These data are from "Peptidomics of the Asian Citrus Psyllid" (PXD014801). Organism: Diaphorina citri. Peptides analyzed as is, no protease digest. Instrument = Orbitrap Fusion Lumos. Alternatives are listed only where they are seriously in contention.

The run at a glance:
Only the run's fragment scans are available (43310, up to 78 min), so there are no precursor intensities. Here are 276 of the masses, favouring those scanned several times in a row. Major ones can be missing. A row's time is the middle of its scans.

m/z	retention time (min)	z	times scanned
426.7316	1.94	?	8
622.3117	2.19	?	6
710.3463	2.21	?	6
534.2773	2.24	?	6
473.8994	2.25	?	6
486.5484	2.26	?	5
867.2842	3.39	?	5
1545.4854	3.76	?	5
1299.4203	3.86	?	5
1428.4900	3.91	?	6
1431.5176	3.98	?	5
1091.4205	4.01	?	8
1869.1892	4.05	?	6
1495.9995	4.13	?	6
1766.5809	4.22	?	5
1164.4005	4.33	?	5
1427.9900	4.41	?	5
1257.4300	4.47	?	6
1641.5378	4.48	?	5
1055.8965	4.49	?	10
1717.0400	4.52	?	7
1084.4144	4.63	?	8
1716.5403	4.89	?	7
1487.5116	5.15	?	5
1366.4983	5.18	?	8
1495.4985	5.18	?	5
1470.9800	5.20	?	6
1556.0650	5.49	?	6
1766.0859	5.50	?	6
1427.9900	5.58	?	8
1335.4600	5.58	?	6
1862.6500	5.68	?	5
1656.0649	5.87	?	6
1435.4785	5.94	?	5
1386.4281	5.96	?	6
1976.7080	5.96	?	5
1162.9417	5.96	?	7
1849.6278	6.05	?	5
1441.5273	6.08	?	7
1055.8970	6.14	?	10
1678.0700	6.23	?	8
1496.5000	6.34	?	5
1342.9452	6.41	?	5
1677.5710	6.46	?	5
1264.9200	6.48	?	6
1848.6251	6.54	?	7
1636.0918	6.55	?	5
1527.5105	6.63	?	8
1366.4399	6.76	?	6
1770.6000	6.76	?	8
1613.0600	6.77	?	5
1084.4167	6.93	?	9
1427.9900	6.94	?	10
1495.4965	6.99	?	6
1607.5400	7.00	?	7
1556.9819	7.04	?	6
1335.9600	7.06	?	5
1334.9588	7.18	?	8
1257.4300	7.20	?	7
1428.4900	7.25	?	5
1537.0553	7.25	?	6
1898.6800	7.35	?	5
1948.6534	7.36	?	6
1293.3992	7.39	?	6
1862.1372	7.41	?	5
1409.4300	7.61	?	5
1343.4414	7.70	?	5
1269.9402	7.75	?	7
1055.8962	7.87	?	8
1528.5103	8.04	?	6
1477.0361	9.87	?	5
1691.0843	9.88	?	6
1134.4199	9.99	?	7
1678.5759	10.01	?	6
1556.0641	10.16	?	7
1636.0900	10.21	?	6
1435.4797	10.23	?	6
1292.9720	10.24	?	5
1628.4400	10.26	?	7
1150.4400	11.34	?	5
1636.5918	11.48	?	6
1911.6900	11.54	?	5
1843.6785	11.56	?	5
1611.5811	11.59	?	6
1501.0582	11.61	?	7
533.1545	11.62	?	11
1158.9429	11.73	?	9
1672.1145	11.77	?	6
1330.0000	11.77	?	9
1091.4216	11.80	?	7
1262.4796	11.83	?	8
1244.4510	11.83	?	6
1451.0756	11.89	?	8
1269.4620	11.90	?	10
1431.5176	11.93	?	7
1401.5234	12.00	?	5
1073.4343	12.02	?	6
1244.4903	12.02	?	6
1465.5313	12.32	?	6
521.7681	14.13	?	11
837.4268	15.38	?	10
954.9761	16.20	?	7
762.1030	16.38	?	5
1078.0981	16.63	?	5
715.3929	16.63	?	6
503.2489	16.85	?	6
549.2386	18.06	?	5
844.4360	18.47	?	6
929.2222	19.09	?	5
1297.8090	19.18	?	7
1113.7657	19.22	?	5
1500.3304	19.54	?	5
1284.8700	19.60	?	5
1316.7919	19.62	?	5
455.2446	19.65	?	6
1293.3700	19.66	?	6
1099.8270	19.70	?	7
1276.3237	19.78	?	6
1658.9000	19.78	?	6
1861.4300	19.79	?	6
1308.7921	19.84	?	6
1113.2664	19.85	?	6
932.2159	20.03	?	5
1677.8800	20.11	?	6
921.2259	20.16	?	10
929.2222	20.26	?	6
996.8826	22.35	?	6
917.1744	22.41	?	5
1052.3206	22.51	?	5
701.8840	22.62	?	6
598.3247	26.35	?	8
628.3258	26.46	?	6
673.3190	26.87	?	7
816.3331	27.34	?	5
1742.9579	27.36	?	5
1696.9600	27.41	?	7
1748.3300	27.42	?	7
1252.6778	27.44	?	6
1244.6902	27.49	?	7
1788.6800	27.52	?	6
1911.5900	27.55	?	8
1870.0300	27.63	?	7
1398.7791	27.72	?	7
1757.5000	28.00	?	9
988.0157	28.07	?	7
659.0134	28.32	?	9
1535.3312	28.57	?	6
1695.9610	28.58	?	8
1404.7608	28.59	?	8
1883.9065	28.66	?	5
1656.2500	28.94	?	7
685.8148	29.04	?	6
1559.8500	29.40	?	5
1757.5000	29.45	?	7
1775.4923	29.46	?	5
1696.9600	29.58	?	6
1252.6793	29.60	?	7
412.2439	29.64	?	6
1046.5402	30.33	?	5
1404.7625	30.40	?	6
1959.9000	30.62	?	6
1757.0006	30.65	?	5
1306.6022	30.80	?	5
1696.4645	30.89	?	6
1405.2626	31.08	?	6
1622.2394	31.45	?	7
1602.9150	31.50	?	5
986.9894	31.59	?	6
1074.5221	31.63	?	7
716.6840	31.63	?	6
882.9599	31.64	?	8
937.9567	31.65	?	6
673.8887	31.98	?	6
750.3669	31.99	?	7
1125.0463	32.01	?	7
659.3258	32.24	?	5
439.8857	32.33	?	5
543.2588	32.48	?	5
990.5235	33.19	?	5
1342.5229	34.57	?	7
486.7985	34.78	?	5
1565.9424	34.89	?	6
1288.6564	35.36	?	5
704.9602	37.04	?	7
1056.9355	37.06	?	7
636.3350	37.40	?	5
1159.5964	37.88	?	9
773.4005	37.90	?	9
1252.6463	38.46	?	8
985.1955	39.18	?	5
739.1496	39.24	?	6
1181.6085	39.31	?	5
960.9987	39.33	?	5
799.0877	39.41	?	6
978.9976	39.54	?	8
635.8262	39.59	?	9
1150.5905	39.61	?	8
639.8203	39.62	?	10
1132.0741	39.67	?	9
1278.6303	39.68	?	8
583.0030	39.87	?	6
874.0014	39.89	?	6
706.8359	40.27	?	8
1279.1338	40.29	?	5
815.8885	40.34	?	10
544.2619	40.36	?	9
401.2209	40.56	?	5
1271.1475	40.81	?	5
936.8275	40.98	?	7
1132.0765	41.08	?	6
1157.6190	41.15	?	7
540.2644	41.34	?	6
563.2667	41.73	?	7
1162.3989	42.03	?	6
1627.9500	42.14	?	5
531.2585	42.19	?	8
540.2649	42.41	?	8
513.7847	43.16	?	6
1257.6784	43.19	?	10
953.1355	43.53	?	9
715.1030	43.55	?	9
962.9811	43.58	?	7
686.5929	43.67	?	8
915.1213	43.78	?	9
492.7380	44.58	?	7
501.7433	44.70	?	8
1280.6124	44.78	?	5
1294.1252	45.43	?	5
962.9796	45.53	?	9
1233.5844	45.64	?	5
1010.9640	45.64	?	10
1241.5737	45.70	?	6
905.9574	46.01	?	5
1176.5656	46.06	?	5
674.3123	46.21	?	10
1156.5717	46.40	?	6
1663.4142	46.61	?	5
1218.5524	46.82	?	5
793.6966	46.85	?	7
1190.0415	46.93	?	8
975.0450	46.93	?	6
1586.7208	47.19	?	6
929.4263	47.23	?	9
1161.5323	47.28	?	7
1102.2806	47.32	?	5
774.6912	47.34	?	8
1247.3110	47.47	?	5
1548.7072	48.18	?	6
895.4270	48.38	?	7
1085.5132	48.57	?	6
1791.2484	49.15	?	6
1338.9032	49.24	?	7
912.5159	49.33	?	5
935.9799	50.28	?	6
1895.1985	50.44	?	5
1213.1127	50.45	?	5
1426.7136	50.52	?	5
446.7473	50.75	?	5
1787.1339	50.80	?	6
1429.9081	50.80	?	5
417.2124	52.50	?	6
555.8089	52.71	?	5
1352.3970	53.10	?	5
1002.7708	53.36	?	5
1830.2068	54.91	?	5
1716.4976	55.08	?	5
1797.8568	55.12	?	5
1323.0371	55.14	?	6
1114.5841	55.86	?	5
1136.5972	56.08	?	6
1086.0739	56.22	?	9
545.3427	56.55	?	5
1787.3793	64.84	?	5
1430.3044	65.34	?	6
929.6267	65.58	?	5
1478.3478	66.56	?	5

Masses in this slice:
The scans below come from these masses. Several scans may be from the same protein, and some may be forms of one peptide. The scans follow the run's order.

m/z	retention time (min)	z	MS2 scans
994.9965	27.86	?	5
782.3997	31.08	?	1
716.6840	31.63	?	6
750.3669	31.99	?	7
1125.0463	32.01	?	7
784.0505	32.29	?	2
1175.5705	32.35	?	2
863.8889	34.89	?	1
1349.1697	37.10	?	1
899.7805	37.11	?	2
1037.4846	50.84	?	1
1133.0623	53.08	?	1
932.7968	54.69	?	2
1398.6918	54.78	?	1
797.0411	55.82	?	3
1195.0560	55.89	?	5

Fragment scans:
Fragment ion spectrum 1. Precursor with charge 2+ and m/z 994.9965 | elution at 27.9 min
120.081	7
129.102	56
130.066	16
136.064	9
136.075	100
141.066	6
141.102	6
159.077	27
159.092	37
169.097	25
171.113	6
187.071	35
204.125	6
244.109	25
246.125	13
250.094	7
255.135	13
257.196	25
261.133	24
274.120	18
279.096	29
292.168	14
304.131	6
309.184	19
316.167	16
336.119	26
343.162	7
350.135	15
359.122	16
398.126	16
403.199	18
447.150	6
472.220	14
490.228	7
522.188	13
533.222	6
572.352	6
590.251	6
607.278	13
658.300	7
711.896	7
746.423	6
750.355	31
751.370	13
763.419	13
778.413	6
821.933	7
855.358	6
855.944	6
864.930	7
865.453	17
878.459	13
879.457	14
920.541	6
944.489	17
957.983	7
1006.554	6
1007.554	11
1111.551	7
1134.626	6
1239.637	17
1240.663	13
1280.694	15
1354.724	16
Annotated peaks: 120.081: imm(F); 136.075: imm(Y); 141.102: internal-PA-CO; 159.077: a2; 159.092: imm(W); 169.097: internal-PA; 171.113: internal-GL; 187.071: b2; 246.125: internal-SW-CO; 257.196: internal-KK; 261.133: y2; 274.120: internal-SW; 279.096: internal-YD; 292.168: internal-YK; 316.167: internal-PAF; 336.119: internal-YDG; 343.162: internal-DGLG; 350.135: b3; 403.199: internal-PAFS; 447.150: b4-H2O; 490.228: internal-PAFSS; 522.188: b5; 750.355: y7; 855.358: b8; 855.944: b16-H2O^2+; 864.930: b16^2+; 878.459: y8; 879.457: y8 isotope; 957.983: b17^2+; 1006.554: y9; 1111.551: b10; 1134.626: y10; 1239.637: b11; 1280.694: y11-NH3; 1354.724: y12
Suggested sequence: GEYDGLGYKKKPAFSSWG-[Amidated] (99%)
Protein: Uncharacterized protein LOC108253554 (LOC108253554, A0A1S4EM14)

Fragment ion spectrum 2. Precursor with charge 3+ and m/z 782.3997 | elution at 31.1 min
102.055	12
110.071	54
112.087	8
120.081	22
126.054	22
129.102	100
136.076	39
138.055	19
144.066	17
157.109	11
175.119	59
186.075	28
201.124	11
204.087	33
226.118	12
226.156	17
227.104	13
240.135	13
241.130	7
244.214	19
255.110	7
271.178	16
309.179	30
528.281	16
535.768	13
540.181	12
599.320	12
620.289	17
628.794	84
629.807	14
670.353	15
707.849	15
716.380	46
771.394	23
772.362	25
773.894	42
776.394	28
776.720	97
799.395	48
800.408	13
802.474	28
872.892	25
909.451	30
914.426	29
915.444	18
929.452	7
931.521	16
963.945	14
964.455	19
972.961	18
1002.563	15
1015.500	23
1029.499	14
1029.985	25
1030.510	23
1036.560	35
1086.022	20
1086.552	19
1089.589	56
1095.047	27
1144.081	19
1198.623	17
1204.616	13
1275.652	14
Annotated peaks: 102.055: imm(E); 112.087: imm(R-NH3); 157.109: y1-H2O; 175.119: y1; 201.124: internal-LS; 271.178: y2-NH3; 528.281: b4; 535.768: b9^2+; 599.320: b5; 620.289: b11-NH3^2+; 628.794: b11^2+; 629.807: y12-NH3^2+; 670.353: b6; 716.380: y13^2+; 772.362: b14^2+; 773.894: y14^2+; 776.394: prec-H2O^3+; 776.720: prec-NH3^3+; 799.395: b7; 802.474: y7; 872.892: b16^2+; 909.451: y17^2+; 914.426: b8; 931.521: y8; 963.945: b18-H2O^2+; 964.455: b18-H2O^2+ isotope; 972.961: b18^2+; 1002.563: y9; 1029.499: b19^2+; 1030.510: y19^2+; 1086.022: b20^2+; 1089.589: y10; 1095.047: y20^2+; 1204.616: y11; 1275.652: y12
Suggested sequence: RELEAAEDRADSAESNLSLIR (99%)
Protein: Paramyosin, long form (LOC103508718, A0A3Q0IRX6)

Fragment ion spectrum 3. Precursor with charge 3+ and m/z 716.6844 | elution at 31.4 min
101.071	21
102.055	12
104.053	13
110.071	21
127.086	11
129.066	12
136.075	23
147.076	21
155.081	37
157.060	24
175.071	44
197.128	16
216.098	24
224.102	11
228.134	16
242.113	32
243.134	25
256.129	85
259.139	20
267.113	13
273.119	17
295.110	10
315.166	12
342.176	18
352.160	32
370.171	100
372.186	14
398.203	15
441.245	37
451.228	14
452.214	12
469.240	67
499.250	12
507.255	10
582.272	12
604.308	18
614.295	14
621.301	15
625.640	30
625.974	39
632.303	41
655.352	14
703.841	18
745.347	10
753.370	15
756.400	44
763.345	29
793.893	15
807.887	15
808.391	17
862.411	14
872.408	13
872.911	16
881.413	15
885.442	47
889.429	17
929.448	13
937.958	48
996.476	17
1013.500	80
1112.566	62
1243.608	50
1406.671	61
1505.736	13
Annotated peaks: 101.071: imm(Q); 102.055: imm(E); 104.053: imm(M); 110.071: imm(H); 127.086: internal-PG-CO; 136.075: imm(Y); 147.076: a2; 155.081: internal-PG; 157.060: b2-H2O; 175.071: b2; 197.128: internal-VP; 216.098: internal-SQ; 224.102: internal-PGS-H2O; 228.134: internal-QV; 242.113: internal-PGS; 243.134: y2-H2O; 256.129: b3-H2O; 273.119: internal-GSQ; 295.110: internal-YM; 315.166: internal-SQV; 370.171: internal-PGSQ; 372.186: internal-GSQV; 398.203: y3; 469.240: internal-PGSQV; 499.250: y4; 507.255: y8^2+; 625.640: y16^3+; 625.974: y16^3+ isotope; 632.303: internal-PGSQVY; 655.352: y5; 703.841: y11^2+; 753.370: y12^2+; 756.400: y6; 808.391: y13-H2O^2+; 885.442: y7; 889.429: y15^2+; 929.448: y16-NH3^2+; 937.958: y16^2+; 996.476: y8-NH3; 1013.500: y8; 1112.566: y9; 1243.608: y10; 1406.671: y11; 1505.736: y12
Suggested sequence: SSVPGSQVYMVQETRTHEI (99%)
Protein: Paramyosin, long form (LOC103508718, A0A3Q0IRX6)

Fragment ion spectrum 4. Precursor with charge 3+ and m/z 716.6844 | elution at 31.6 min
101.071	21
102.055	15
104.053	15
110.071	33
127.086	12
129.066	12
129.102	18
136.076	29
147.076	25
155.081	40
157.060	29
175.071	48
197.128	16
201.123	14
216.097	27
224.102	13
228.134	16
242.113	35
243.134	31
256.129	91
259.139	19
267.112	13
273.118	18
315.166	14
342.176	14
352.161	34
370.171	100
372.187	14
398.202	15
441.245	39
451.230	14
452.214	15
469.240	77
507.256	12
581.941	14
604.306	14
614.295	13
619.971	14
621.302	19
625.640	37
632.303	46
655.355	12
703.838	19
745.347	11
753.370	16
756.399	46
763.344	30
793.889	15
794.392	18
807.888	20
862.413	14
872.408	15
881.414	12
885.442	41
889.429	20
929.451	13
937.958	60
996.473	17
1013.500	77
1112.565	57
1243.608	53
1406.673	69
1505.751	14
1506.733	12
The same precursor as scan 3 and at about the same time. Shared peaks include that scan's y10, y11, y11^2+, y12, y12^2+, y15^2+, y16^2+ and y16^3+.
Annotated peaks: 101.071: imm(Q); 102.055: imm(E); 104.053: imm(M); 110.071: imm(H); 127.086: internal-PG-CO; 136.076: imm(Y); 147.076: a2; 155.081: internal-PG; 157.060: b2-H2O; 175.071: b2; 197.128: internal-VP; 216.097: internal-SQ; 224.102: internal-PGS-H2O; 228.134: internal-QV; 242.113: internal-PGS; 243.134: y2-H2O; 256.129: b3-H2O; 273.118: internal-GSQ; 315.166: internal-SQV; 370.171: internal-PGSQ; 372.187: internal-GSQV; 398.202: y3; 469.240: internal-PGSQV; 507.256: y8^2+; 625.640: y16^3+; 632.303: internal-PGSQVY; 655.355: y5; 703.838: y11^2+; 753.370: y12^2+; 756.399: y6; 885.442: y7; 889.429: y15^2+; 929.451: y16-NH3^2+; 937.958: y16^2+; 996.473: y8-NH3; 1013.500: y8; 1112.565: y9; 1243.608: y10; 1406.673: y11; 1505.751: y12
Suggested sequence: SSVPGSQVYMVQETRTHEI (99%)
Protein: Paramyosin, long form (LOC103508718, A0A3Q0IRX6)

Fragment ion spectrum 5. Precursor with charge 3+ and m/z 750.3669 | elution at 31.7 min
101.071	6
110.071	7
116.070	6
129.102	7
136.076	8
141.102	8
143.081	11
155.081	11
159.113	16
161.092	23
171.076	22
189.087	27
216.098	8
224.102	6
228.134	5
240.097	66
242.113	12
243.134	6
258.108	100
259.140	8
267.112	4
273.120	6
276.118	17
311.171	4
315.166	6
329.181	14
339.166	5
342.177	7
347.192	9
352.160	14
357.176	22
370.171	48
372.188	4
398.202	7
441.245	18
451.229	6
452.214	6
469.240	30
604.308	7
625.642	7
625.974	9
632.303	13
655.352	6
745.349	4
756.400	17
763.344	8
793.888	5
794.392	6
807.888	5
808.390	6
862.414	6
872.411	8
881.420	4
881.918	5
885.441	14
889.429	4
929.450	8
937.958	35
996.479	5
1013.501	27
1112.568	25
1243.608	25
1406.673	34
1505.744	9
Relative to scan 3, the neutral mass is about 101.05 Da heavier. The peaks in common include that scan's y7, y8, y9, y10, y11, y12, y15^2+ and y16^2+. Shifted by that mass: that scan's b2 to 276.118 (b3 here).
Annotated peaks: 101.071: imm(Q); 110.071: imm(H); 136.076: imm(Y); 155.081: internal-PG; 161.092: a2; 171.076: b2-H2O; 189.087: b2; 216.098: internal-SQ; 224.102: internal-PGS-H2O; 228.134: internal-QV; 242.113: internal-PGS; 243.134: y2-H2O; 258.108: b3-H2O; 273.120: internal-GSQ; 276.118: b3; 315.166: internal-SQV; 357.176: b4-H2O; 370.171: internal-PGSQ; 372.188: internal-GSQV; 398.202: y3; 469.240: internal-PGSQV; 632.303: internal-PGSQVY; 655.352: y5; 756.400: y6; 808.390: y13-H2O^2+; 885.441: y7; 889.429: y15^2+; 929.450: y16-NH3^2+; 937.958: y16^2+; 996.479: y8-NH3; 1013.501: y8; 1112.568: y9; 1243.608: y10; 1406.673: y11; 1505.744: y12
Suggested sequence: TSSVPGSQVYMVQETRTHEI (99%)
Protein: Paramyosin, long form (LOC103508718, A0A3Q0IRX6)

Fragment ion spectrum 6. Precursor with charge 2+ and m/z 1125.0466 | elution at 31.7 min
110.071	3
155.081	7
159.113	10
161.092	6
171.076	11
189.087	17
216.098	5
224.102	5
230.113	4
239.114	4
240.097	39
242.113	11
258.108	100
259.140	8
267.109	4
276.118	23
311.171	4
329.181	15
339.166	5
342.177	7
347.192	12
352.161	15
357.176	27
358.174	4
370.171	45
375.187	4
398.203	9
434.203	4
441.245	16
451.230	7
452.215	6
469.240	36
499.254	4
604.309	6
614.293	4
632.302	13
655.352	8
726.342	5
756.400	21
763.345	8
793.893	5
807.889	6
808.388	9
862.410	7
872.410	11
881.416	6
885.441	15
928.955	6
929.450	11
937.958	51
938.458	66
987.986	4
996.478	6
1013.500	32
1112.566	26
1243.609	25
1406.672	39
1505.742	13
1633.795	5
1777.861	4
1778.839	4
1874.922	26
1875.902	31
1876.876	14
Same neutral mass as scan 5, in a different charge state and at about the same time. Recurring here: that scan's y6, y7, y8, y9, y10, y11, y12 and y16^2+.
Annotated peaks: 110.071: imm(H); 155.081: internal-PG; 161.092: a2; 171.076: b2-H2O; 189.087: b2; 216.098: internal-SQ; 224.102: internal-PGS-H2O; 239.114: internal-TH; 242.113: internal-PGS; 258.108: b3-H2O; 267.109: internal-HE; 276.118: b3; 347.192: a4; 357.176: b4-H2O; 370.171: internal-PGSQ; 375.187: b4; 398.203: y3; 469.240: internal-PGSQV; 499.254: y4; 632.302: internal-PGSQVY; 655.352: y5; 726.342: b8-H2O; 756.400: y6; 885.441: y7; 928.955: y16-H2O^2+; 929.450: y16-NH3^2+; 937.958: y16^2+; 938.458: y16^2+ isotope; 996.478: y8-NH3; 1013.500: y8; 1112.566: y9; 1243.609: y10; 1406.672: y11; 1505.742: y12; 1633.795: y13; 1777.861: y15
Suggested sequence: TSSVPGSQVYMVQETRTHEI (99%)
Protein: Paramyosin, long form (LOC103508718, A0A3Q0IRX6)

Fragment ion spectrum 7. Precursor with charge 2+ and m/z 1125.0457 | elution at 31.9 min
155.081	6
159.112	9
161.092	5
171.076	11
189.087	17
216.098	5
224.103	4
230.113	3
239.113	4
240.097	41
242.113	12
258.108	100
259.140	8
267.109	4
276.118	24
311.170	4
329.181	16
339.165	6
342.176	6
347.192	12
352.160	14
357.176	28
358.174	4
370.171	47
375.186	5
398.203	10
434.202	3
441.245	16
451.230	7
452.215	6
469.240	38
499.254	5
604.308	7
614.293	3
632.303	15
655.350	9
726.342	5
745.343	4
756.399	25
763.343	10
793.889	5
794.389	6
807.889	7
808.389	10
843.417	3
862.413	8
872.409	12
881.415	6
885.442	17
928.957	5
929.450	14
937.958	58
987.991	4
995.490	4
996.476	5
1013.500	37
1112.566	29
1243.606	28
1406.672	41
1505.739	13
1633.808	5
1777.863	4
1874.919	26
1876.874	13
The same precursor as scan 6 and at about the same time. Recurring here: that scan's y8, y9, y10, y11, y12, y13, y15 and y16^2+.
Annotated peaks: 155.081: internal-PG; 161.092: a2; 171.076: b2-H2O; 189.087: b2; 216.098: internal-SQ; 224.103: internal-PGS-H2O; 239.113: internal-TH; 242.113: internal-PGS; 258.108: b3-H2O; 267.109: internal-HE; 276.118: b3; 347.192: a4; 357.176: b4-H2O; 370.171: internal-PGSQ; 375.186: b4; 398.203: y3; 469.240: internal-PGSQV; 499.254: y4; 632.303: internal-PGSQVY; 655.350: y5; 726.342: b8-H2O; 756.399: y6; 808.389: y13-H2O^2+; 843.417: b9; 885.442: y7; 928.957: y16-H2O^2+; 929.450: y16-NH3^2+; 937.958: y16^2+; 995.490: y8-H2O; 996.476: y8-NH3; 1013.500: y8; 1112.566: y9; 1243.606: y10; 1406.672: y11; 1505.739: y12; 1633.808: y13; 1777.863: y15; 1874.919: y16
Suggested sequence: TSSVPGSQVYMVQETRTHEI (99%)
Protein: Paramyosin, long form (LOC103508718, A0A3Q0IRX6)

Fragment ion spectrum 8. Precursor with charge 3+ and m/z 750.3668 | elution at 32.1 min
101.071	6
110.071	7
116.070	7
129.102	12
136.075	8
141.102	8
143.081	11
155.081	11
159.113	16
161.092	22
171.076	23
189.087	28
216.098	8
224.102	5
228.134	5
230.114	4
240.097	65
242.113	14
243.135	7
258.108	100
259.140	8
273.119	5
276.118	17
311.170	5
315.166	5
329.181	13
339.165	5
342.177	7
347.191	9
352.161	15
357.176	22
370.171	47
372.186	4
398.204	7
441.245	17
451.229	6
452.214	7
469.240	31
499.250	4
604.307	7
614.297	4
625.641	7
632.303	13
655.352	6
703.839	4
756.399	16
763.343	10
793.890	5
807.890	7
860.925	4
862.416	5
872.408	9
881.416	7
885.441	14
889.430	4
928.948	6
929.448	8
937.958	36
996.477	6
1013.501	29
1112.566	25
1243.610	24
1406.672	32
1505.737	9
Same neutral mass as scan 6, at another charge and at about the same time. Recurring here: scan 6's y6, y7, y8, y9, y10, y11, y12 and y16^2+.
Annotated peaks: 101.071: imm(Q); 110.071: imm(H); 136.075: imm(Y); 155.081: internal-PG; 161.092: a2; 171.076: b2-H2O; 189.087: b2; 216.098: internal-SQ; 224.102: internal-PGS-H2O; 228.134: internal-QV; 242.113: internal-PGS; 243.135: y2-H2O; 258.108: b3-H2O; 273.119: internal-GSQ; 276.118: b3; 315.166: internal-SQV; 357.176: b4-H2O; 370.171: internal-PGSQ; 372.186: internal-GSQV; 398.204: y3; 469.240: internal-PGSQV; 499.250: y4; 632.303: internal-PGSQVY; 655.352: y5; 703.839: y11^2+; 756.399: y6; 860.925: y14^2+; 885.441: y7; 889.430: y15^2+; 928.948: y16-H2O^2+; 929.448: y16-NH3^2+; 937.958: y16^2+; 996.477: y8-NH3; 1013.501: y8; 1112.566: y9; 1243.610: y10; 1406.672: y11; 1505.737: y12
Suggested sequence: TSSVPGSQVYMVQETRTHEI (99%)
Protein: Paramyosin, long form (LOC103508718, A0A3Q0IRX6)

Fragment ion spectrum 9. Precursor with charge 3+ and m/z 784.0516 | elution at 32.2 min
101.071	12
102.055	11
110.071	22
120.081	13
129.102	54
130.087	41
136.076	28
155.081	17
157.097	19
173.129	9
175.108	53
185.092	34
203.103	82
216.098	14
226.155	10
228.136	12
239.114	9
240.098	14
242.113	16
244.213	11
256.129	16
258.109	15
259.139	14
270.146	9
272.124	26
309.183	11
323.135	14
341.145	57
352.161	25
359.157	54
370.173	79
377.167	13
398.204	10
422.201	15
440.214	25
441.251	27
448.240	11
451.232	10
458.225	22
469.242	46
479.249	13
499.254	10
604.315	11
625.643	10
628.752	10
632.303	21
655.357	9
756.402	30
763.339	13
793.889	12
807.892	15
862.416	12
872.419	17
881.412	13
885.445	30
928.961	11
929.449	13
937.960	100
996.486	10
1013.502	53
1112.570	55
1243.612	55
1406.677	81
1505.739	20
Against scan 5, the neutral mass is about 101.05 Da heavier. Recurring here: that scan's y6, y7, y8, y9, y10, y11, y12 and y16^2+. Shifted by that mass: scan 5's b3 to 377.167 (b4 here).
Annotated peaks: 101.071: imm(Q); 102.055: imm(E); 110.071: imm(H); 136.076: imm(Y); 155.081: internal-PG; 175.108: a2; 185.092: b2-H2O; 203.103: b2; 216.098: internal-SQ; 228.136: internal-QV; 239.114: internal-TH; 240.098: internal-QE-H2O; 242.113: internal-PGS; 258.109: internal-QE; 272.124: b3-H2O; 359.157: b4-H2O; 370.173: internal-PGSQ; 377.167: b4; 398.204: y3; 458.225: b5-H2O; 469.242: internal-PGSQV; 499.254: y4; 632.303: internal-PGSQVY; 655.357: y5; 756.402: y6; 885.445: y7; 928.961: y16-H2O^2+; 929.449: y16-NH3^2+; 937.960: y16^2+; 996.486: y8-NH3; 1013.502: y8; 1112.570: y9; 1243.612: y10; 1406.677: y11; 1505.739: y12
Suggested sequence: TTSSVPGSQVYMVQETRTHEI (99%)
Protein: Paramyosin, long form (LOC103508718, A0A3Q0IRX6)

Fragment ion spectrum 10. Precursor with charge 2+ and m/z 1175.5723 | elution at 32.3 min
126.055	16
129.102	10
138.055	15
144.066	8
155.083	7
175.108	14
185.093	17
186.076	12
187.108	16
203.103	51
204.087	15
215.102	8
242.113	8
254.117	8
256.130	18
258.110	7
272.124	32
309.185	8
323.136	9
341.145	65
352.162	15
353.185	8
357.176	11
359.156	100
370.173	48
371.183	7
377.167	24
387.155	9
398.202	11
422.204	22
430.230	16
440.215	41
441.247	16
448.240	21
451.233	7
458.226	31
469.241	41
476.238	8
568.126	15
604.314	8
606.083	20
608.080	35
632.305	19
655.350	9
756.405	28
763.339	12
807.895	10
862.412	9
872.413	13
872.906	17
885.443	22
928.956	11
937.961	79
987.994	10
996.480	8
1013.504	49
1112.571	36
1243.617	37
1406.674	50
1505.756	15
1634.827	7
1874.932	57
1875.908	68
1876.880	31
The same neutral mass as scan 9, in a different charge state and at about the same time. Recurring here: that scan's y6, y7, y8, y9, y10, y11, y12 and y16^2+.
Annotated peaks: 155.083: internal-PG; 175.108: a2; 185.093: b2-H2O; 187.108: internal-SV; 203.103: b2; 242.113: internal-PGS; 258.110: internal-QE; 272.124: b3-H2O; 357.176: internal-VQE; 359.156: b4-H2O; 370.173: internal-PGSQ; 377.167: b4; 398.202: y3; 448.240: a5; 458.226: b5-H2O; 469.241: internal-PGSQV; 476.238: b5; 632.305: internal-PGSQVY; 655.350: y5; 756.405: y6; 885.443: y7; 928.956: y16-H2O^2+; 937.961: y16^2+; 996.480: y8-NH3; 1013.504: y8; 1112.571: y9; 1243.617: y10; 1406.674: y11; 1505.756: y12; 1874.932: y16
Suggested sequence: TTSSVPGSQVYMVQETRTHEI (99%)
Protein: Paramyosin, long form (LOC103508718, A0A3Q0IRX6)

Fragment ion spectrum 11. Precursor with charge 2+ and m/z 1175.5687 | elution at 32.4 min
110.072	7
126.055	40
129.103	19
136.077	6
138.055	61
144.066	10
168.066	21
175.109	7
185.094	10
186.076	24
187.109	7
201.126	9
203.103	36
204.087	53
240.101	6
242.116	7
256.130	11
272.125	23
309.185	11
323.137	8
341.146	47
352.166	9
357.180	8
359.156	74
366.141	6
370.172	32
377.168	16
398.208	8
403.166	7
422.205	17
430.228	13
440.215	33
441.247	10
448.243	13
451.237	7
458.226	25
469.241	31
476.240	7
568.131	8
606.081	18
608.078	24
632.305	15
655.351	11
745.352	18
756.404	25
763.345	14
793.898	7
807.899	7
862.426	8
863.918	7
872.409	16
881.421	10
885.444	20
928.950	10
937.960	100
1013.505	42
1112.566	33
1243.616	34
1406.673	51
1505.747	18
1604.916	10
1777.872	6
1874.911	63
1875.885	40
The same precursor as scan 10 and at about the same time. Recurring here: that scan's y7, y8, y9, y10, y11, y12, y16 and y16^2+.
Annotated peaks: 110.072: imm(H); 136.077: imm(Y); 175.109: a2; 185.094: b2-H2O; 187.109: internal-SV; 203.103: b2; 242.116: internal-PGS; 272.125: b3-H2O; 357.180: internal-VQE; 359.156: b4-H2O; 370.172: internal-PGSQ; 377.168: b4; 398.208: y3; 448.243: a5; 458.226: b5-H2O; 469.241: internal-PGSQV; 476.240: b5; 632.305: internal-PGSQVY; 655.351: y5; 756.404: y6; 885.444: y7; 928.950: y16-H2O^2+; 937.960: y16^2+; 1013.505: y8; 1112.566: y9; 1243.616: y10; 1406.673: y11; 1505.747: y12; 1777.872: y15; 1874.911: y16
Suggested sequence: TTSSVPGSQVYMVQETRTHEI (99%)
Protein: Paramyosin, long form (LOC103508718, A0A3Q0IRX6)

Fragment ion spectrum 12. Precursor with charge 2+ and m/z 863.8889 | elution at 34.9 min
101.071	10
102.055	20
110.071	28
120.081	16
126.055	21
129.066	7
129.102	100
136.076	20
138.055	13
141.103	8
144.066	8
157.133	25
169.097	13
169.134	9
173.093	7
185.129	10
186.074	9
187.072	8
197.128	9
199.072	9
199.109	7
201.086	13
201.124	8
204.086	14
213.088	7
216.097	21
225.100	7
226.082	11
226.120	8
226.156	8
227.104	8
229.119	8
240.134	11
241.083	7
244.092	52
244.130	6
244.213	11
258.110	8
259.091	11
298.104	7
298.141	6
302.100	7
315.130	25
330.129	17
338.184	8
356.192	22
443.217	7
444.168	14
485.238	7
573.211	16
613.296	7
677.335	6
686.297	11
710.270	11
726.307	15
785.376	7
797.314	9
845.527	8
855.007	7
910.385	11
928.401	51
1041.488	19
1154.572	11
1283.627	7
Annotated peaks: 101.071: imm(Q); 102.055: imm(E); 110.071: imm(H); 201.124: y2-H2O; 216.097: a2; 226.082: b2-H2O; 244.092: b2; 298.104: b3-NH3; 315.130: b3; 330.129: internal-EAE; 338.184: y3-H2O; 356.192: y3; 444.168: b4; 485.238: y4; 573.211: b5; 613.296: y5; 686.297: b6; 910.385: y8-H2O; 928.401: y8; 1041.488: y9; 1154.572: y10; 1283.627: y11
Suggested sequence: NEAEELIGEEQEHSL (99%)
Protein: Uncharacterized protein LOC108253554 (LOC108253554, A0A1S4EM14)

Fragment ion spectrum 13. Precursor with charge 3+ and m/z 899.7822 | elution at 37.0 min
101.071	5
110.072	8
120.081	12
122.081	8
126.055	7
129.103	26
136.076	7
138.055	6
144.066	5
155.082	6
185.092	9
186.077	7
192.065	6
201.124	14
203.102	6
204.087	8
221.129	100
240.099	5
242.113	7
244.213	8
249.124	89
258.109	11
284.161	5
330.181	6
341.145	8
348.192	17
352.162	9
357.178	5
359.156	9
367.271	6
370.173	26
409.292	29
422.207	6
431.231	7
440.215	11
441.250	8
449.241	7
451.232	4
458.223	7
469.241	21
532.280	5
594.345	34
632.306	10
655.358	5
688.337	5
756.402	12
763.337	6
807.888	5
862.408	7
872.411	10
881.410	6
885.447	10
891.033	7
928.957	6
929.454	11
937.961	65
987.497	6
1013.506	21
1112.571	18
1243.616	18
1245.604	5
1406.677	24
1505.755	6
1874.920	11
Compared with scan 9, the neutral mass is about 347.19 Da heavier. Recurring here: scan 9's y6, y7, y8, y9, y10, y11, y12 and y16^2+.
Annotated peaks: 101.071: imm(Q); 110.072: imm(H); 120.081: imm(F); 136.076: imm(Y); 155.082: internal-PG; 185.092: internal-TT-H2O; 201.124: internal-VT; 203.102: internal-TT; 221.129: a2; 240.099: internal-QE-H2O; 242.113: internal-PGS; 249.124: b2; 258.109: internal-QE; 284.161: internal-SVP; 330.181: b3-H2O; 341.145: internal-QET-H2O; 348.192: b3; 357.178: internal-VQE; 359.156: internal-QET; 370.173: internal-PGSQ; 431.231: b4-H2O; 449.241: b4; 458.223: internal-VQET; 469.241: internal-PGSQV; 532.280: b5-H2O; 632.306: internal-PGSQVY; 655.358: y5; 756.402: y6; 885.447: y7; 928.957: y16-H2O^2+; 929.454: y16-NH3^2+; 937.961: y16^2+; 987.497: y17^2+; 1013.506: y8; 1112.571: y9; 1243.616: y10; 1406.677: y11; 1505.755: y12; 1874.920: y16
Suggested sequence: TFVTTSSVPGSQVYMVQETRTHEI (99%)
Protein: Paramyosin, long form (LOC103508718, A0A3Q0IRX6)

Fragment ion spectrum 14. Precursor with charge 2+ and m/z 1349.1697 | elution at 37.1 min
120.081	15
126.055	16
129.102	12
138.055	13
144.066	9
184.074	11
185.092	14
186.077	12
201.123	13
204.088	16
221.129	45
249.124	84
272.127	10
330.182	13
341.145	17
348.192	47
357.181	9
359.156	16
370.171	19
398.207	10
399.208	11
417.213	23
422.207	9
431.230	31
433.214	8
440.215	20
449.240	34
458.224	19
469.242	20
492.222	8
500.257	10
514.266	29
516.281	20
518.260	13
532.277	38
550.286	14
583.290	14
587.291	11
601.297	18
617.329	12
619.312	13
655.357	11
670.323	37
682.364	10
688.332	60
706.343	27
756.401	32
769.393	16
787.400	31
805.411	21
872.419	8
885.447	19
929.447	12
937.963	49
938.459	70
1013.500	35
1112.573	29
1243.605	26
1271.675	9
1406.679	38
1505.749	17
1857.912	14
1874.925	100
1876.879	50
Same neutral mass as scan 13, at another charge and at about the same time. Shared peaks include that scan's y7, y8, y9, y10, y11, y12, y16 and y16^2+.
Annotated peaks: 120.081: imm(F); 201.123: internal-VT; 221.129: a2; 249.124: b2; 330.182: b3-H2O; 341.145: internal-QET-H2O; 348.192: b3; 357.181: internal-VQE; 359.156: internal-QET; 370.171: internal-PGSQ; 398.207: y3; 431.230: b4-H2O; 449.240: b4; 458.224: internal-VQET; 469.242: internal-PGSQV; 532.277: b5-H2O; 550.286: b5; 619.312: b6-H2O; 655.357: y5; 706.343: b7-H2O; 756.401: y6; 805.411: b8-H2O; 885.447: y7; 929.447: y16-NH3^2+; 937.963: y16^2+; 938.459: y16^2+ isotope; 1013.500: y8; 1112.573: y9; 1243.605: y10; 1406.679: y11; 1505.749: y12; 1857.912: y16-NH3; 1874.925: y16
Suggested sequence: TFVTTSSVPGSQVYMVQETRTHEI (99%)
Protein: Paramyosin, long form (LOC103508718, A0A3Q0IRX6)

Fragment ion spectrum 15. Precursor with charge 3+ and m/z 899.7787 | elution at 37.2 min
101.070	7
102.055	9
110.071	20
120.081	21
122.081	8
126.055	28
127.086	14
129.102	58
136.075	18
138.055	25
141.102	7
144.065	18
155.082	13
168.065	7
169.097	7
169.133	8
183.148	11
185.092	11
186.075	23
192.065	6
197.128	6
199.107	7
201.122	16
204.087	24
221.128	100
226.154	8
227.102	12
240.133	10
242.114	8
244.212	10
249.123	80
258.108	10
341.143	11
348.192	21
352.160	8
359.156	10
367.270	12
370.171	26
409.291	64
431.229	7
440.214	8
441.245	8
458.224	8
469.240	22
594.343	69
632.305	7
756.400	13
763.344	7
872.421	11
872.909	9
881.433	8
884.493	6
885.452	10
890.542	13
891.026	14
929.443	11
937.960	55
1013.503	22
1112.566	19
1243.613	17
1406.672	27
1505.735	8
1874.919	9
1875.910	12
Same precursor as scan 13 and at about the same time. Shared peaks include that scan's y7, y8, y9, y10, y11, y12, y16 and y16^2+.
Annotated peaks: 101.070: imm(Q); 102.055: imm(E); 110.071: imm(H); 120.081: imm(F); 136.075: imm(Y); 221.128: a2; 242.114: internal-PGS; 249.123: b2; 341.143: internal-QET-H2O; 348.192: b3; 359.156: internal-QET; 370.171: internal-PGSQ; 431.229: b4-H2O; 458.224: internal-VQET; 469.240: internal-PGSQV; 632.305: internal-PGSQVY; 756.400: y6; 885.452: y7; 929.443: y16-NH3^2+; 937.960: y16^2+; 1013.503: y8; 1112.566: y9; 1243.613: y10; 1406.672: y11; 1505.735: y12; 1874.919: y16; 1875.910: y16 isotope
Suggested sequence: TFVTTSSVPGSQVYMVQETRTHEI (90%)
Protein: Paramyosin, long form (LOC103508718, A0A3Q0IRX6)

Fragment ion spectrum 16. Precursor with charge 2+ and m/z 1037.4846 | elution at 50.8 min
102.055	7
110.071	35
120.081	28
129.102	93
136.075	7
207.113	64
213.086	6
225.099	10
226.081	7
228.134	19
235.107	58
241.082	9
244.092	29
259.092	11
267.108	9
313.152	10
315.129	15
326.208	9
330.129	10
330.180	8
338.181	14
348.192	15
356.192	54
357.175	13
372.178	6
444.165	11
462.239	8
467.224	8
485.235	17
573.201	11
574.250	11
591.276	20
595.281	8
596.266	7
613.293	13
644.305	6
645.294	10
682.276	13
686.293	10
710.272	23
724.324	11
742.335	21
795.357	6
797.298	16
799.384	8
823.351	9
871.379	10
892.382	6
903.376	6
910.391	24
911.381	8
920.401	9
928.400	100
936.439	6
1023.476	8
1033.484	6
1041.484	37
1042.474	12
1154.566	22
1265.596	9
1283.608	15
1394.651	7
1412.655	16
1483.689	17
Relative to scan 12, the neutral mass is about 347.19 Da heavier. The peaks in common include that scan's y3, y4, y5, y8, y9, y10 and y11. Moved by the same mass: scan 12's b2 to 591.276 (b5 here), b5 to 920.401 (b8 here), b6 to 1033.484 (b9 here).
Annotated peaks: 102.055: imm(E); 110.071: imm(H); 120.081: imm(F); 207.113: a2; 225.099: internal-HS; 226.081: internal-NE-H2O; 228.134: internal-LN; 235.107: b2; 241.082: internal-EE-H2O; 244.092: internal-NE; 259.092: internal-EE; 267.108: internal-EH; 315.129: internal-NEA; 330.129: internal-EAE; 330.180: b3-H2O; 338.181: y3-H2O; 348.192: b3; 356.192: y3; 357.175: internal-LNE; 372.178: internal-EEL; 462.239: b4; 467.224: y4-H2O; 485.235: y4; 574.250: b5-NH3; 591.276: b5; 595.281: y5-H2O; 596.266: y5-NH3; 613.293: y5; 644.305: b6-H2O; 645.294: b6-NH3; 724.324: y6-H2O; 742.335: y6; 871.379: y7; 903.376: b8-NH3; 910.391: y8-H2O; 911.381: y8-NH3; 920.401: b8; 928.400: y8; 1023.476: y9-H2O; 1033.484: b9; 1041.484: y9; 1154.566: y10; 1265.596: y11-H2O; 1283.608: y11; 1394.651: y12-H2O; 1412.655: y12; 1483.689: y13
Suggested sequence: SFLNEAEELIGEEQEHSL (99%)
Protein: Uncharacterized protein LOC108253554 (LOC108253554, A0A1S4EM14)

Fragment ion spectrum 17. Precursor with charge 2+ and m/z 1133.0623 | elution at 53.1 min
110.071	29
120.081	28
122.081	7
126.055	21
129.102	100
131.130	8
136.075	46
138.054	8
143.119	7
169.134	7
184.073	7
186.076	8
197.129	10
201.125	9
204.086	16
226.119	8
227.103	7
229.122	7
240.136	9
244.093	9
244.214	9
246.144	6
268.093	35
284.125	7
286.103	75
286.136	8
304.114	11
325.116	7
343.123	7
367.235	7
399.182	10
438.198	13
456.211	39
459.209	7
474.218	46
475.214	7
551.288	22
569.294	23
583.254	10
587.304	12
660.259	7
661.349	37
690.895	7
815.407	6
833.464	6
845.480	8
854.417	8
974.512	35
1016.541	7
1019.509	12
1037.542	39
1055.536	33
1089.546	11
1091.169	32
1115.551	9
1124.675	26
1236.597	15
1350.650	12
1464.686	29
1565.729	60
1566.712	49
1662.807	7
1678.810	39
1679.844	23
Annotated peaks: 120.081: imm(F); 229.122: y2-NH3; 246.144: y2; 286.103: b3-H2O; 304.114: b3; 399.182: b4-H2O; 456.211: b5-H2O; 474.218: b5; 569.294: b6-H2O; 587.304: b6; 661.349: y5; 845.480: y7; 974.512: y8; 1089.546: y9; 1236.597: y10; 1350.650: y11; 1464.686: y12; 1565.729: y13; 1678.810: y14
Suggested sequence: DSTIGIITNNFDEALRMQNI (99%)
Protein: Zinc finger CCCH domain-containing protein 11A-like (LOC103506837, A0A1S3CWW9)

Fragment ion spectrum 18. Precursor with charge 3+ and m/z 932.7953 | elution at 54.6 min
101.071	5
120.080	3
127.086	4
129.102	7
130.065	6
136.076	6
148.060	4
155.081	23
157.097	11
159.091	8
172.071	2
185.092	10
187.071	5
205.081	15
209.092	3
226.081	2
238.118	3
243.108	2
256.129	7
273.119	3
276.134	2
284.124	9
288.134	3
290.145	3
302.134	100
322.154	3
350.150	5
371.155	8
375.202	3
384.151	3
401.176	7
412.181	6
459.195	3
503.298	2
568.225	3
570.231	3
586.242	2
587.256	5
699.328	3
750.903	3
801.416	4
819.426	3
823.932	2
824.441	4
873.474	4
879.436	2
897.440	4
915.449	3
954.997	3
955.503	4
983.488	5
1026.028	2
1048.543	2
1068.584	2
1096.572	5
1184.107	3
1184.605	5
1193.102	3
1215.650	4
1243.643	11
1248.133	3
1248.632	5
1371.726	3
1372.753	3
Annotated peaks: 101.071: imm(Q); 120.080: imm(F); 127.086: internal-PG-CO; 136.076: imm(Y); 148.060: y1; 155.081: internal-PG; 157.097: a2; 159.091: imm(W); 172.071: internal-GN; 185.092: b2; 187.071: y2-H2O; 205.081: y2; 238.118: b3-H2O; 243.108: internal-NQ; 256.129: b3; 273.119: internal-TGN; 276.134: internal-QF; 284.124: y3-H2O; 288.134: internal-WT; 302.134: y3; 322.154: internal-YW-CO; 350.150: internal-YW; 371.155: b4; 375.202: internal-QFV; 401.176: internal-TGNQ; 412.181: y4-H2O; 459.195: internal-WTGN; 503.298: internal-KQFV; 586.242: b6; 699.328: b7; 823.932: b14^2+; 824.441: b14^2+ isotope; 873.474: b15^2+; 954.997: b16^2+; 955.503: b16^2+ isotope; 983.488: b9; 1068.584: a10; 1096.572: b10; 1184.107: b20^2+; 1184.605: b20^2+ isotope; 1215.650: a11; 1243.643: b11; 1248.133: b21^2+; 1248.632: b21^2+ isotope; 1371.726: b12
Suggested sequence: SPADSQLQRLFKQFVYWTGNQPGE (99%)
Protein: Uncharacterized protein LOC108253554 (LOC108253554, A0A1S4EM14)

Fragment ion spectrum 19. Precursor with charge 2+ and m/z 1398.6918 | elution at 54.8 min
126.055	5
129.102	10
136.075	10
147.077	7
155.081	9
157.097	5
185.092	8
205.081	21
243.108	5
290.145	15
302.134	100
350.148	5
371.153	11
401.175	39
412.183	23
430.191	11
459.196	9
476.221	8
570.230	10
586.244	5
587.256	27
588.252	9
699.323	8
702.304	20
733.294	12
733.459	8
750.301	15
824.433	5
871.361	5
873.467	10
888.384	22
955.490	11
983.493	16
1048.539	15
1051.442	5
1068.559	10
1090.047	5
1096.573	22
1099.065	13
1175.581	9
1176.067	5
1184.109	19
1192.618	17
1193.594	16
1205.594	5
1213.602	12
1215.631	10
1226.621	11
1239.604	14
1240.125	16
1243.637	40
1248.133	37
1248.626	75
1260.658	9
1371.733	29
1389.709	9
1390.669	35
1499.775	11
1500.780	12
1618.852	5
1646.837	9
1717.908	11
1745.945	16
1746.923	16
The same neutral mass as scan 18, at another charge and at about the same time. The peaks in common include scan 18's b10, b11, b12, b15^2+, b20^2+, b21^2+, y2 and y3.
Annotated peaks: 136.075: imm(Y); 155.081: internal-PG; 157.097: a2; 185.092: b2; 205.081: y2; 243.108: internal-NQ; 302.134: y3; 350.148: internal-YW; 371.153: b4; 401.175: internal-TGNQ; 412.183: y4-H2O; 430.191: y4; 459.196: internal-WTGN; 586.244: b6; 699.323: b7; 702.304: y7; 871.361: y8-NH3; 873.467: b15^2+; 888.384: y8; 955.490: a9; 983.493: b9; 1051.442: y9; 1090.047: b18-NH3^2+; 1096.573: b10; 1175.581: b20-NH3^2+; 1184.109: b20^2+; 1213.602: y20^2+; 1226.621: b11-NH3; 1239.604: b21-NH3^2+; 1243.637: b11; 1248.133: b21^2+; 1248.626: b21^2+ isotope; 1371.733: b12; 1499.775: b13; 1500.780: b13 isotope; 1646.837: b14; 1745.945: b15
Suggested sequence: SPADSQLQRLFKQFVYWTGNQPGE (99%)
Protein: Uncharacterized protein LOC108253554 (LOC108253554, A0A1S4EM14)

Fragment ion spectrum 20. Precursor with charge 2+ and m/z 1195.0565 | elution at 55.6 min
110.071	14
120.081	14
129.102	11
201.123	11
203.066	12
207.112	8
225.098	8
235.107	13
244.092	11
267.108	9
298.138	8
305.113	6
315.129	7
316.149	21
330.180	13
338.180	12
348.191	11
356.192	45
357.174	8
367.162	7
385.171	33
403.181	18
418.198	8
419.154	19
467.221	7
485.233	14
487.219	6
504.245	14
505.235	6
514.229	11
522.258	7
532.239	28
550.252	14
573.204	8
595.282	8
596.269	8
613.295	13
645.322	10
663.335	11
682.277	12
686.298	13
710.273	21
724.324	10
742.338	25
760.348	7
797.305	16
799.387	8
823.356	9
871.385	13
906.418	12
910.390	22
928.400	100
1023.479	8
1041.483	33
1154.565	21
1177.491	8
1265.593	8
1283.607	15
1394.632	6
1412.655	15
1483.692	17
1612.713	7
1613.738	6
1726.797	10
Relative to scan 16, this peptide measures about 315.14 Da heavier. Recurring here: scan 16's y6, y7, y8, y9, y10, y11, y12 and y13. Moved by the same mass: scan 16's b2 to 550.252 (b5 here), b3 to 663.335 (b6 here), b5 to 906.418 (b8 here).
Annotated peaks: 110.071: imm(H); 120.081: imm(F); 201.123: y2-H2O; 203.066: b2; 207.112: internal-SF-CO; 225.098: internal-HS; 235.107: internal-SF; 244.092: internal-NE; 267.108: internal-EH; 298.138: b3-H2O; 315.129: internal-NEA; 316.149: b3; 330.180: internal-LSF-H2O; 338.180: y3-H2O; 348.191: internal-LSF; 356.192: y3; 357.174: internal-LNE; 385.171: b4-H2O; 403.181: b4; 467.221: y4-H2O; 485.233: y4; 504.245: internal-FLNE; 522.258: a5; 532.239: b5-H2O; 550.252: b5; 595.282: y5-H2O; 596.269: y5-NH3; 613.295: y5; 645.322: b6-H2O; 663.335: b6; 724.324: y6-H2O; 742.338: y6; 760.348: b7-NH3; 871.385: y7; 906.418: b8; 910.390: y8-H2O; 928.400: y8; 1023.479: y9-H2O; 1041.483: y9; 1154.565: y10; 1265.593: y11-H2O; 1283.607: y11; 1394.632: y12-H2O; 1412.655: y12; 1483.692: y13; 1612.713: y14; 1726.797: y15
Suggested sequence: SDLSFLNEAEELIGEEQEHSL (99%)
Protein: Uncharacterized protein LOC108253554 (LOC108253554, A0A1S4EM14)

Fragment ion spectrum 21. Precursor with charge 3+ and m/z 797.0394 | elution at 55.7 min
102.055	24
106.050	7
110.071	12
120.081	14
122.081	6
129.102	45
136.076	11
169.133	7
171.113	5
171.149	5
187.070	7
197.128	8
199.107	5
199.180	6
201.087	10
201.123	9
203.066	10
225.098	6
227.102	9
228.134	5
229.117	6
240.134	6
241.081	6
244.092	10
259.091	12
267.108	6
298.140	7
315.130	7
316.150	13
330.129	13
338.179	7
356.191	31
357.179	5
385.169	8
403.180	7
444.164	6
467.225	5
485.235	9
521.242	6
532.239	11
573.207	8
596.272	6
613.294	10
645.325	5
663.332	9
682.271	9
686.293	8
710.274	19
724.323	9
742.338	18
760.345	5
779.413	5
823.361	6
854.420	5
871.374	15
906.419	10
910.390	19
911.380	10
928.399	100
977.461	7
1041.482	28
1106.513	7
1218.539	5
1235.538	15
Same neutral mass as scan 20, at another charge and at about the same time. The peaks in common include that scan's b8, y3, y4, y5, y6, y7, y8 and y9.
Annotated peaks: 102.055: imm(E); 110.071: imm(H); 120.081: imm(F); 171.113: internal-IG; 187.070: internal-GE; 201.087: internal-EA; 201.123: y2-H2O; 203.066: b2; 225.098: internal-HS; 228.134: internal-LN; 229.117: internal-DL; 241.081: internal-EE-H2O; 244.092: internal-NE; 259.091: internal-EE; 267.108: internal-EH; 298.140: b3-H2O; 315.130: internal-NEA; 316.150: b3; 330.129: internal-EAE; 338.179: y3-H2O; 356.191: y3; 357.179: internal-LNE; 385.169: b4-H2O; 403.180: b4; 467.225: y4-H2O; 485.235: y4; 521.242: y9^2+; 532.239: b5-H2O; 596.272: y5-NH3; 613.294: y5; 645.325: b6-H2O; 663.332: b6; 724.323: y6-H2O; 742.338: y6; 760.345: b7-NH3; 871.374: y7; 906.419: b8; 910.390: y8-H2O; 911.380: y8-NH3; 928.399: y8; 977.461: b9; 1041.482: y9; 1106.513: b10; 1235.538: b11
Suggested sequence: SDLSFLNEAEELIGEEQEHSL (99%)
Protein: Uncharacterized protein LOC108253554 (LOC108253554, A0A1S4EM14)

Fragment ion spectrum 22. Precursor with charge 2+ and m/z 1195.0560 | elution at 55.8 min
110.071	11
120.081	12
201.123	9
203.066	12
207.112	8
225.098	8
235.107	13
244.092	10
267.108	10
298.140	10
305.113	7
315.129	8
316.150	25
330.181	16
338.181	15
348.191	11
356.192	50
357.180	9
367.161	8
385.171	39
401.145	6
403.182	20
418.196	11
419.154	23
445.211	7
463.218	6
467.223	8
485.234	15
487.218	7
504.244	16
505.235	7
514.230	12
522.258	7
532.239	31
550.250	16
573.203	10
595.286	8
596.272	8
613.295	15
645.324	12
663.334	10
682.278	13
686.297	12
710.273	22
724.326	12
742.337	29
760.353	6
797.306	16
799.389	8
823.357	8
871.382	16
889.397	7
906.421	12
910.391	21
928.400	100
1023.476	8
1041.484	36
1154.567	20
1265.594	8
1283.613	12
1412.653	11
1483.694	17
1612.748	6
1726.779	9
The same precursor as scan 20 and at about the same time. The peaks in common include that scan's y7, y8, y9, y10, y11, y12, y13 and y15.
Annotated peaks: 110.071: imm(H); 120.081: imm(F); 201.123: y2-H2O; 203.066: b2; 207.112: internal-SF-CO; 225.098: internal-HS; 235.107: internal-SF; 244.092: internal-NE; 267.108: internal-EH; 298.140: b3-H2O; 315.129: internal-NEA; 316.150: b3; 330.181: internal-LSF-H2O; 338.181: y3-H2O; 348.191: internal-LSF; 356.192: y3; 357.180: internal-LNE; 385.171: b4-H2O; 403.182: b4; 463.218: internal-DLSF; 467.223: y4-H2O; 485.234: y4; 504.244: internal-FLNE; 522.258: a5; 532.239: b5-H2O; 550.250: b5; 595.286: y5-H2O; 596.272: y5-NH3; 613.295: y5; 645.324: b6-H2O; 663.334: b6; 724.326: y6-H2O; 742.337: y6; 760.353: b7-NH3; 871.382: y7; 889.397: b8-NH3; 906.421: b8; 910.391: y8-H2O; 928.400: y8; 1023.476: y9-H2O; 1041.484: y9; 1154.567: y10; 1265.594: y11-H2O; 1283.613: y11; 1412.653: y12; 1483.694: y13; 1726.779: y15
Suggested sequence: SDLSFLNEAEELIGEEQEHSL (99%)
Protein: Uncharacterized protein LOC108253554 (LOC108253554, A0A1S4EM14)

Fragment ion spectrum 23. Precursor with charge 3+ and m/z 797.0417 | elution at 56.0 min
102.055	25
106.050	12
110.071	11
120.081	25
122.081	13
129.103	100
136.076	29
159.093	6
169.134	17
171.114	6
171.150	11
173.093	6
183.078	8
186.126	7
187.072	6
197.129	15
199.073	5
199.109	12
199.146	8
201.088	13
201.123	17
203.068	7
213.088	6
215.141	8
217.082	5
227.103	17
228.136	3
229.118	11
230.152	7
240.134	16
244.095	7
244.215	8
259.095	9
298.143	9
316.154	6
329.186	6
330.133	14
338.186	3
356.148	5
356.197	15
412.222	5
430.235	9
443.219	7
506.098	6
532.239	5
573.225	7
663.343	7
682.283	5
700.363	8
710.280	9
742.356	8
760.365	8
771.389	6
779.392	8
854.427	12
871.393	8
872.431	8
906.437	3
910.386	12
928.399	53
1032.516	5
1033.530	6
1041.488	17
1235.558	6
The same neutral mass as scan 20, at another charge and at about the same time. Shared peaks include that scan's b2, b3, b6, b8, y3, y7, y8 and y9.
Annotated peaks: 102.055: imm(E); 110.071: imm(H); 120.081: imm(F); 201.123: y2-H2O; 203.068: b2; 298.143: b3-H2O; 316.154: b3; 330.133: internal-EAE; 338.186: y3-H2O; 356.197: y3; 443.219: internal-AEEL; 532.239: b5-H2O; 663.343: b6; 742.356: y13^2+; 760.365: b7-NH3; 871.393: y7; 906.437: b8; 928.399: y8; 1041.488: y9; 1235.558: b11
Suggested sequence: SDLSFLNEAEELIGEEQEHSL (90%)
Protein: Uncharacterized protein LOC108253554 (LOC108253554, A0A1S4EM14)

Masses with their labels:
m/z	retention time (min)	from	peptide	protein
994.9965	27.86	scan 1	GEYDGLGYKKKPAFSSWG-[Amidated]	Uncharacterized protein LOC108253554 (A0A1S4EM14)
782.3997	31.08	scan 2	RELEAAEDRADSAESNLSLIR	Paramyosin, long form (A0A3Q0IRX6)
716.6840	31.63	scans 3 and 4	SSVPGSQVYMVQETRTHEI	Paramyosin, long form (A0A3Q0IRX6)
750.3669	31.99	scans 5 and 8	TSSVPGSQVYMVQETRTHEI	Paramyosin, long form (A0A3Q0IRX6)
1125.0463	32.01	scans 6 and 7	TSSVPGSQVYMVQETRTHEI	Paramyosin, long form (A0A3Q0IRX6)
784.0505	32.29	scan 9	TTSSVPGSQVYMVQETRTHEI	Paramyosin, long form (A0A3Q0IRX6)
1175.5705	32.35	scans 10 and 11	TTSSVPGSQVYMVQETRTHEI	Paramyosin, long form (A0A3Q0IRX6)
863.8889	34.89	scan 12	NEAEELIGEEQEHSL	Uncharacterized protein LOC108253554 (A0A1S4EM14)
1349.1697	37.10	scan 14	TFVTTSSVPGSQVYMVQETRTHEI	Paramyosin, long form (A0A3Q0IRX6)
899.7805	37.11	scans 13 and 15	TFVTTSSVPGSQVYMVQETRTHEI	Paramyosin, long form (A0A3Q0IRX6)
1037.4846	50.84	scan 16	SFLNEAEELIGEEQEHSL	Uncharacterized protein LOC108253554 (A0A1S4EM14)
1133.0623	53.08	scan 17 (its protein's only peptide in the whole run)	DSTIGIITNNFDEALRMQNI	Zinc finger CCCH domain-containing protein 11A-like (A0A1S3CWW9) (rests on one peptide)
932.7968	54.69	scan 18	SPADSQLQRLFKQFVYWTGNQPGE	Uncharacterized protein LOC108253554 (A0A1S4EM14)
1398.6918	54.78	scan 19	SPADSQLQRLFKQFVYWTGNQPGE	Uncharacterized protein LOC108253554 (A0A1S4EM14)
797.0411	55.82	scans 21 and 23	SDLSFLNEAEELIGEEQEHSL	Uncharacterized protein LOC108253554 (A0A1S4EM14)
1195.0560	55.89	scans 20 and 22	SDLSFLNEAEELIGEEQEHSL	Uncharacterized protein LOC108253554 (A0A1S4EM14)

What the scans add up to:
- Scans 1, 12, 16, 18, 19, 20, 21, 22 and 23: 5 peptides of Uncharacterized protein LOC108253554 (LOC108253554, A0A1S4EM14). These scans cover residues 170-187, 191-211 and 266-289 of its 381 residues.
- Scans 2, 3, 4, 5, 6, 7, 8, 9, 10, 11, 13, 14 and 15: 5 peptides of Paramyosin, long form (LOC103508718, A0A3Q0IRX6). These scans cover residues 1301-1321 and 1326-1349 of its 1349 residues.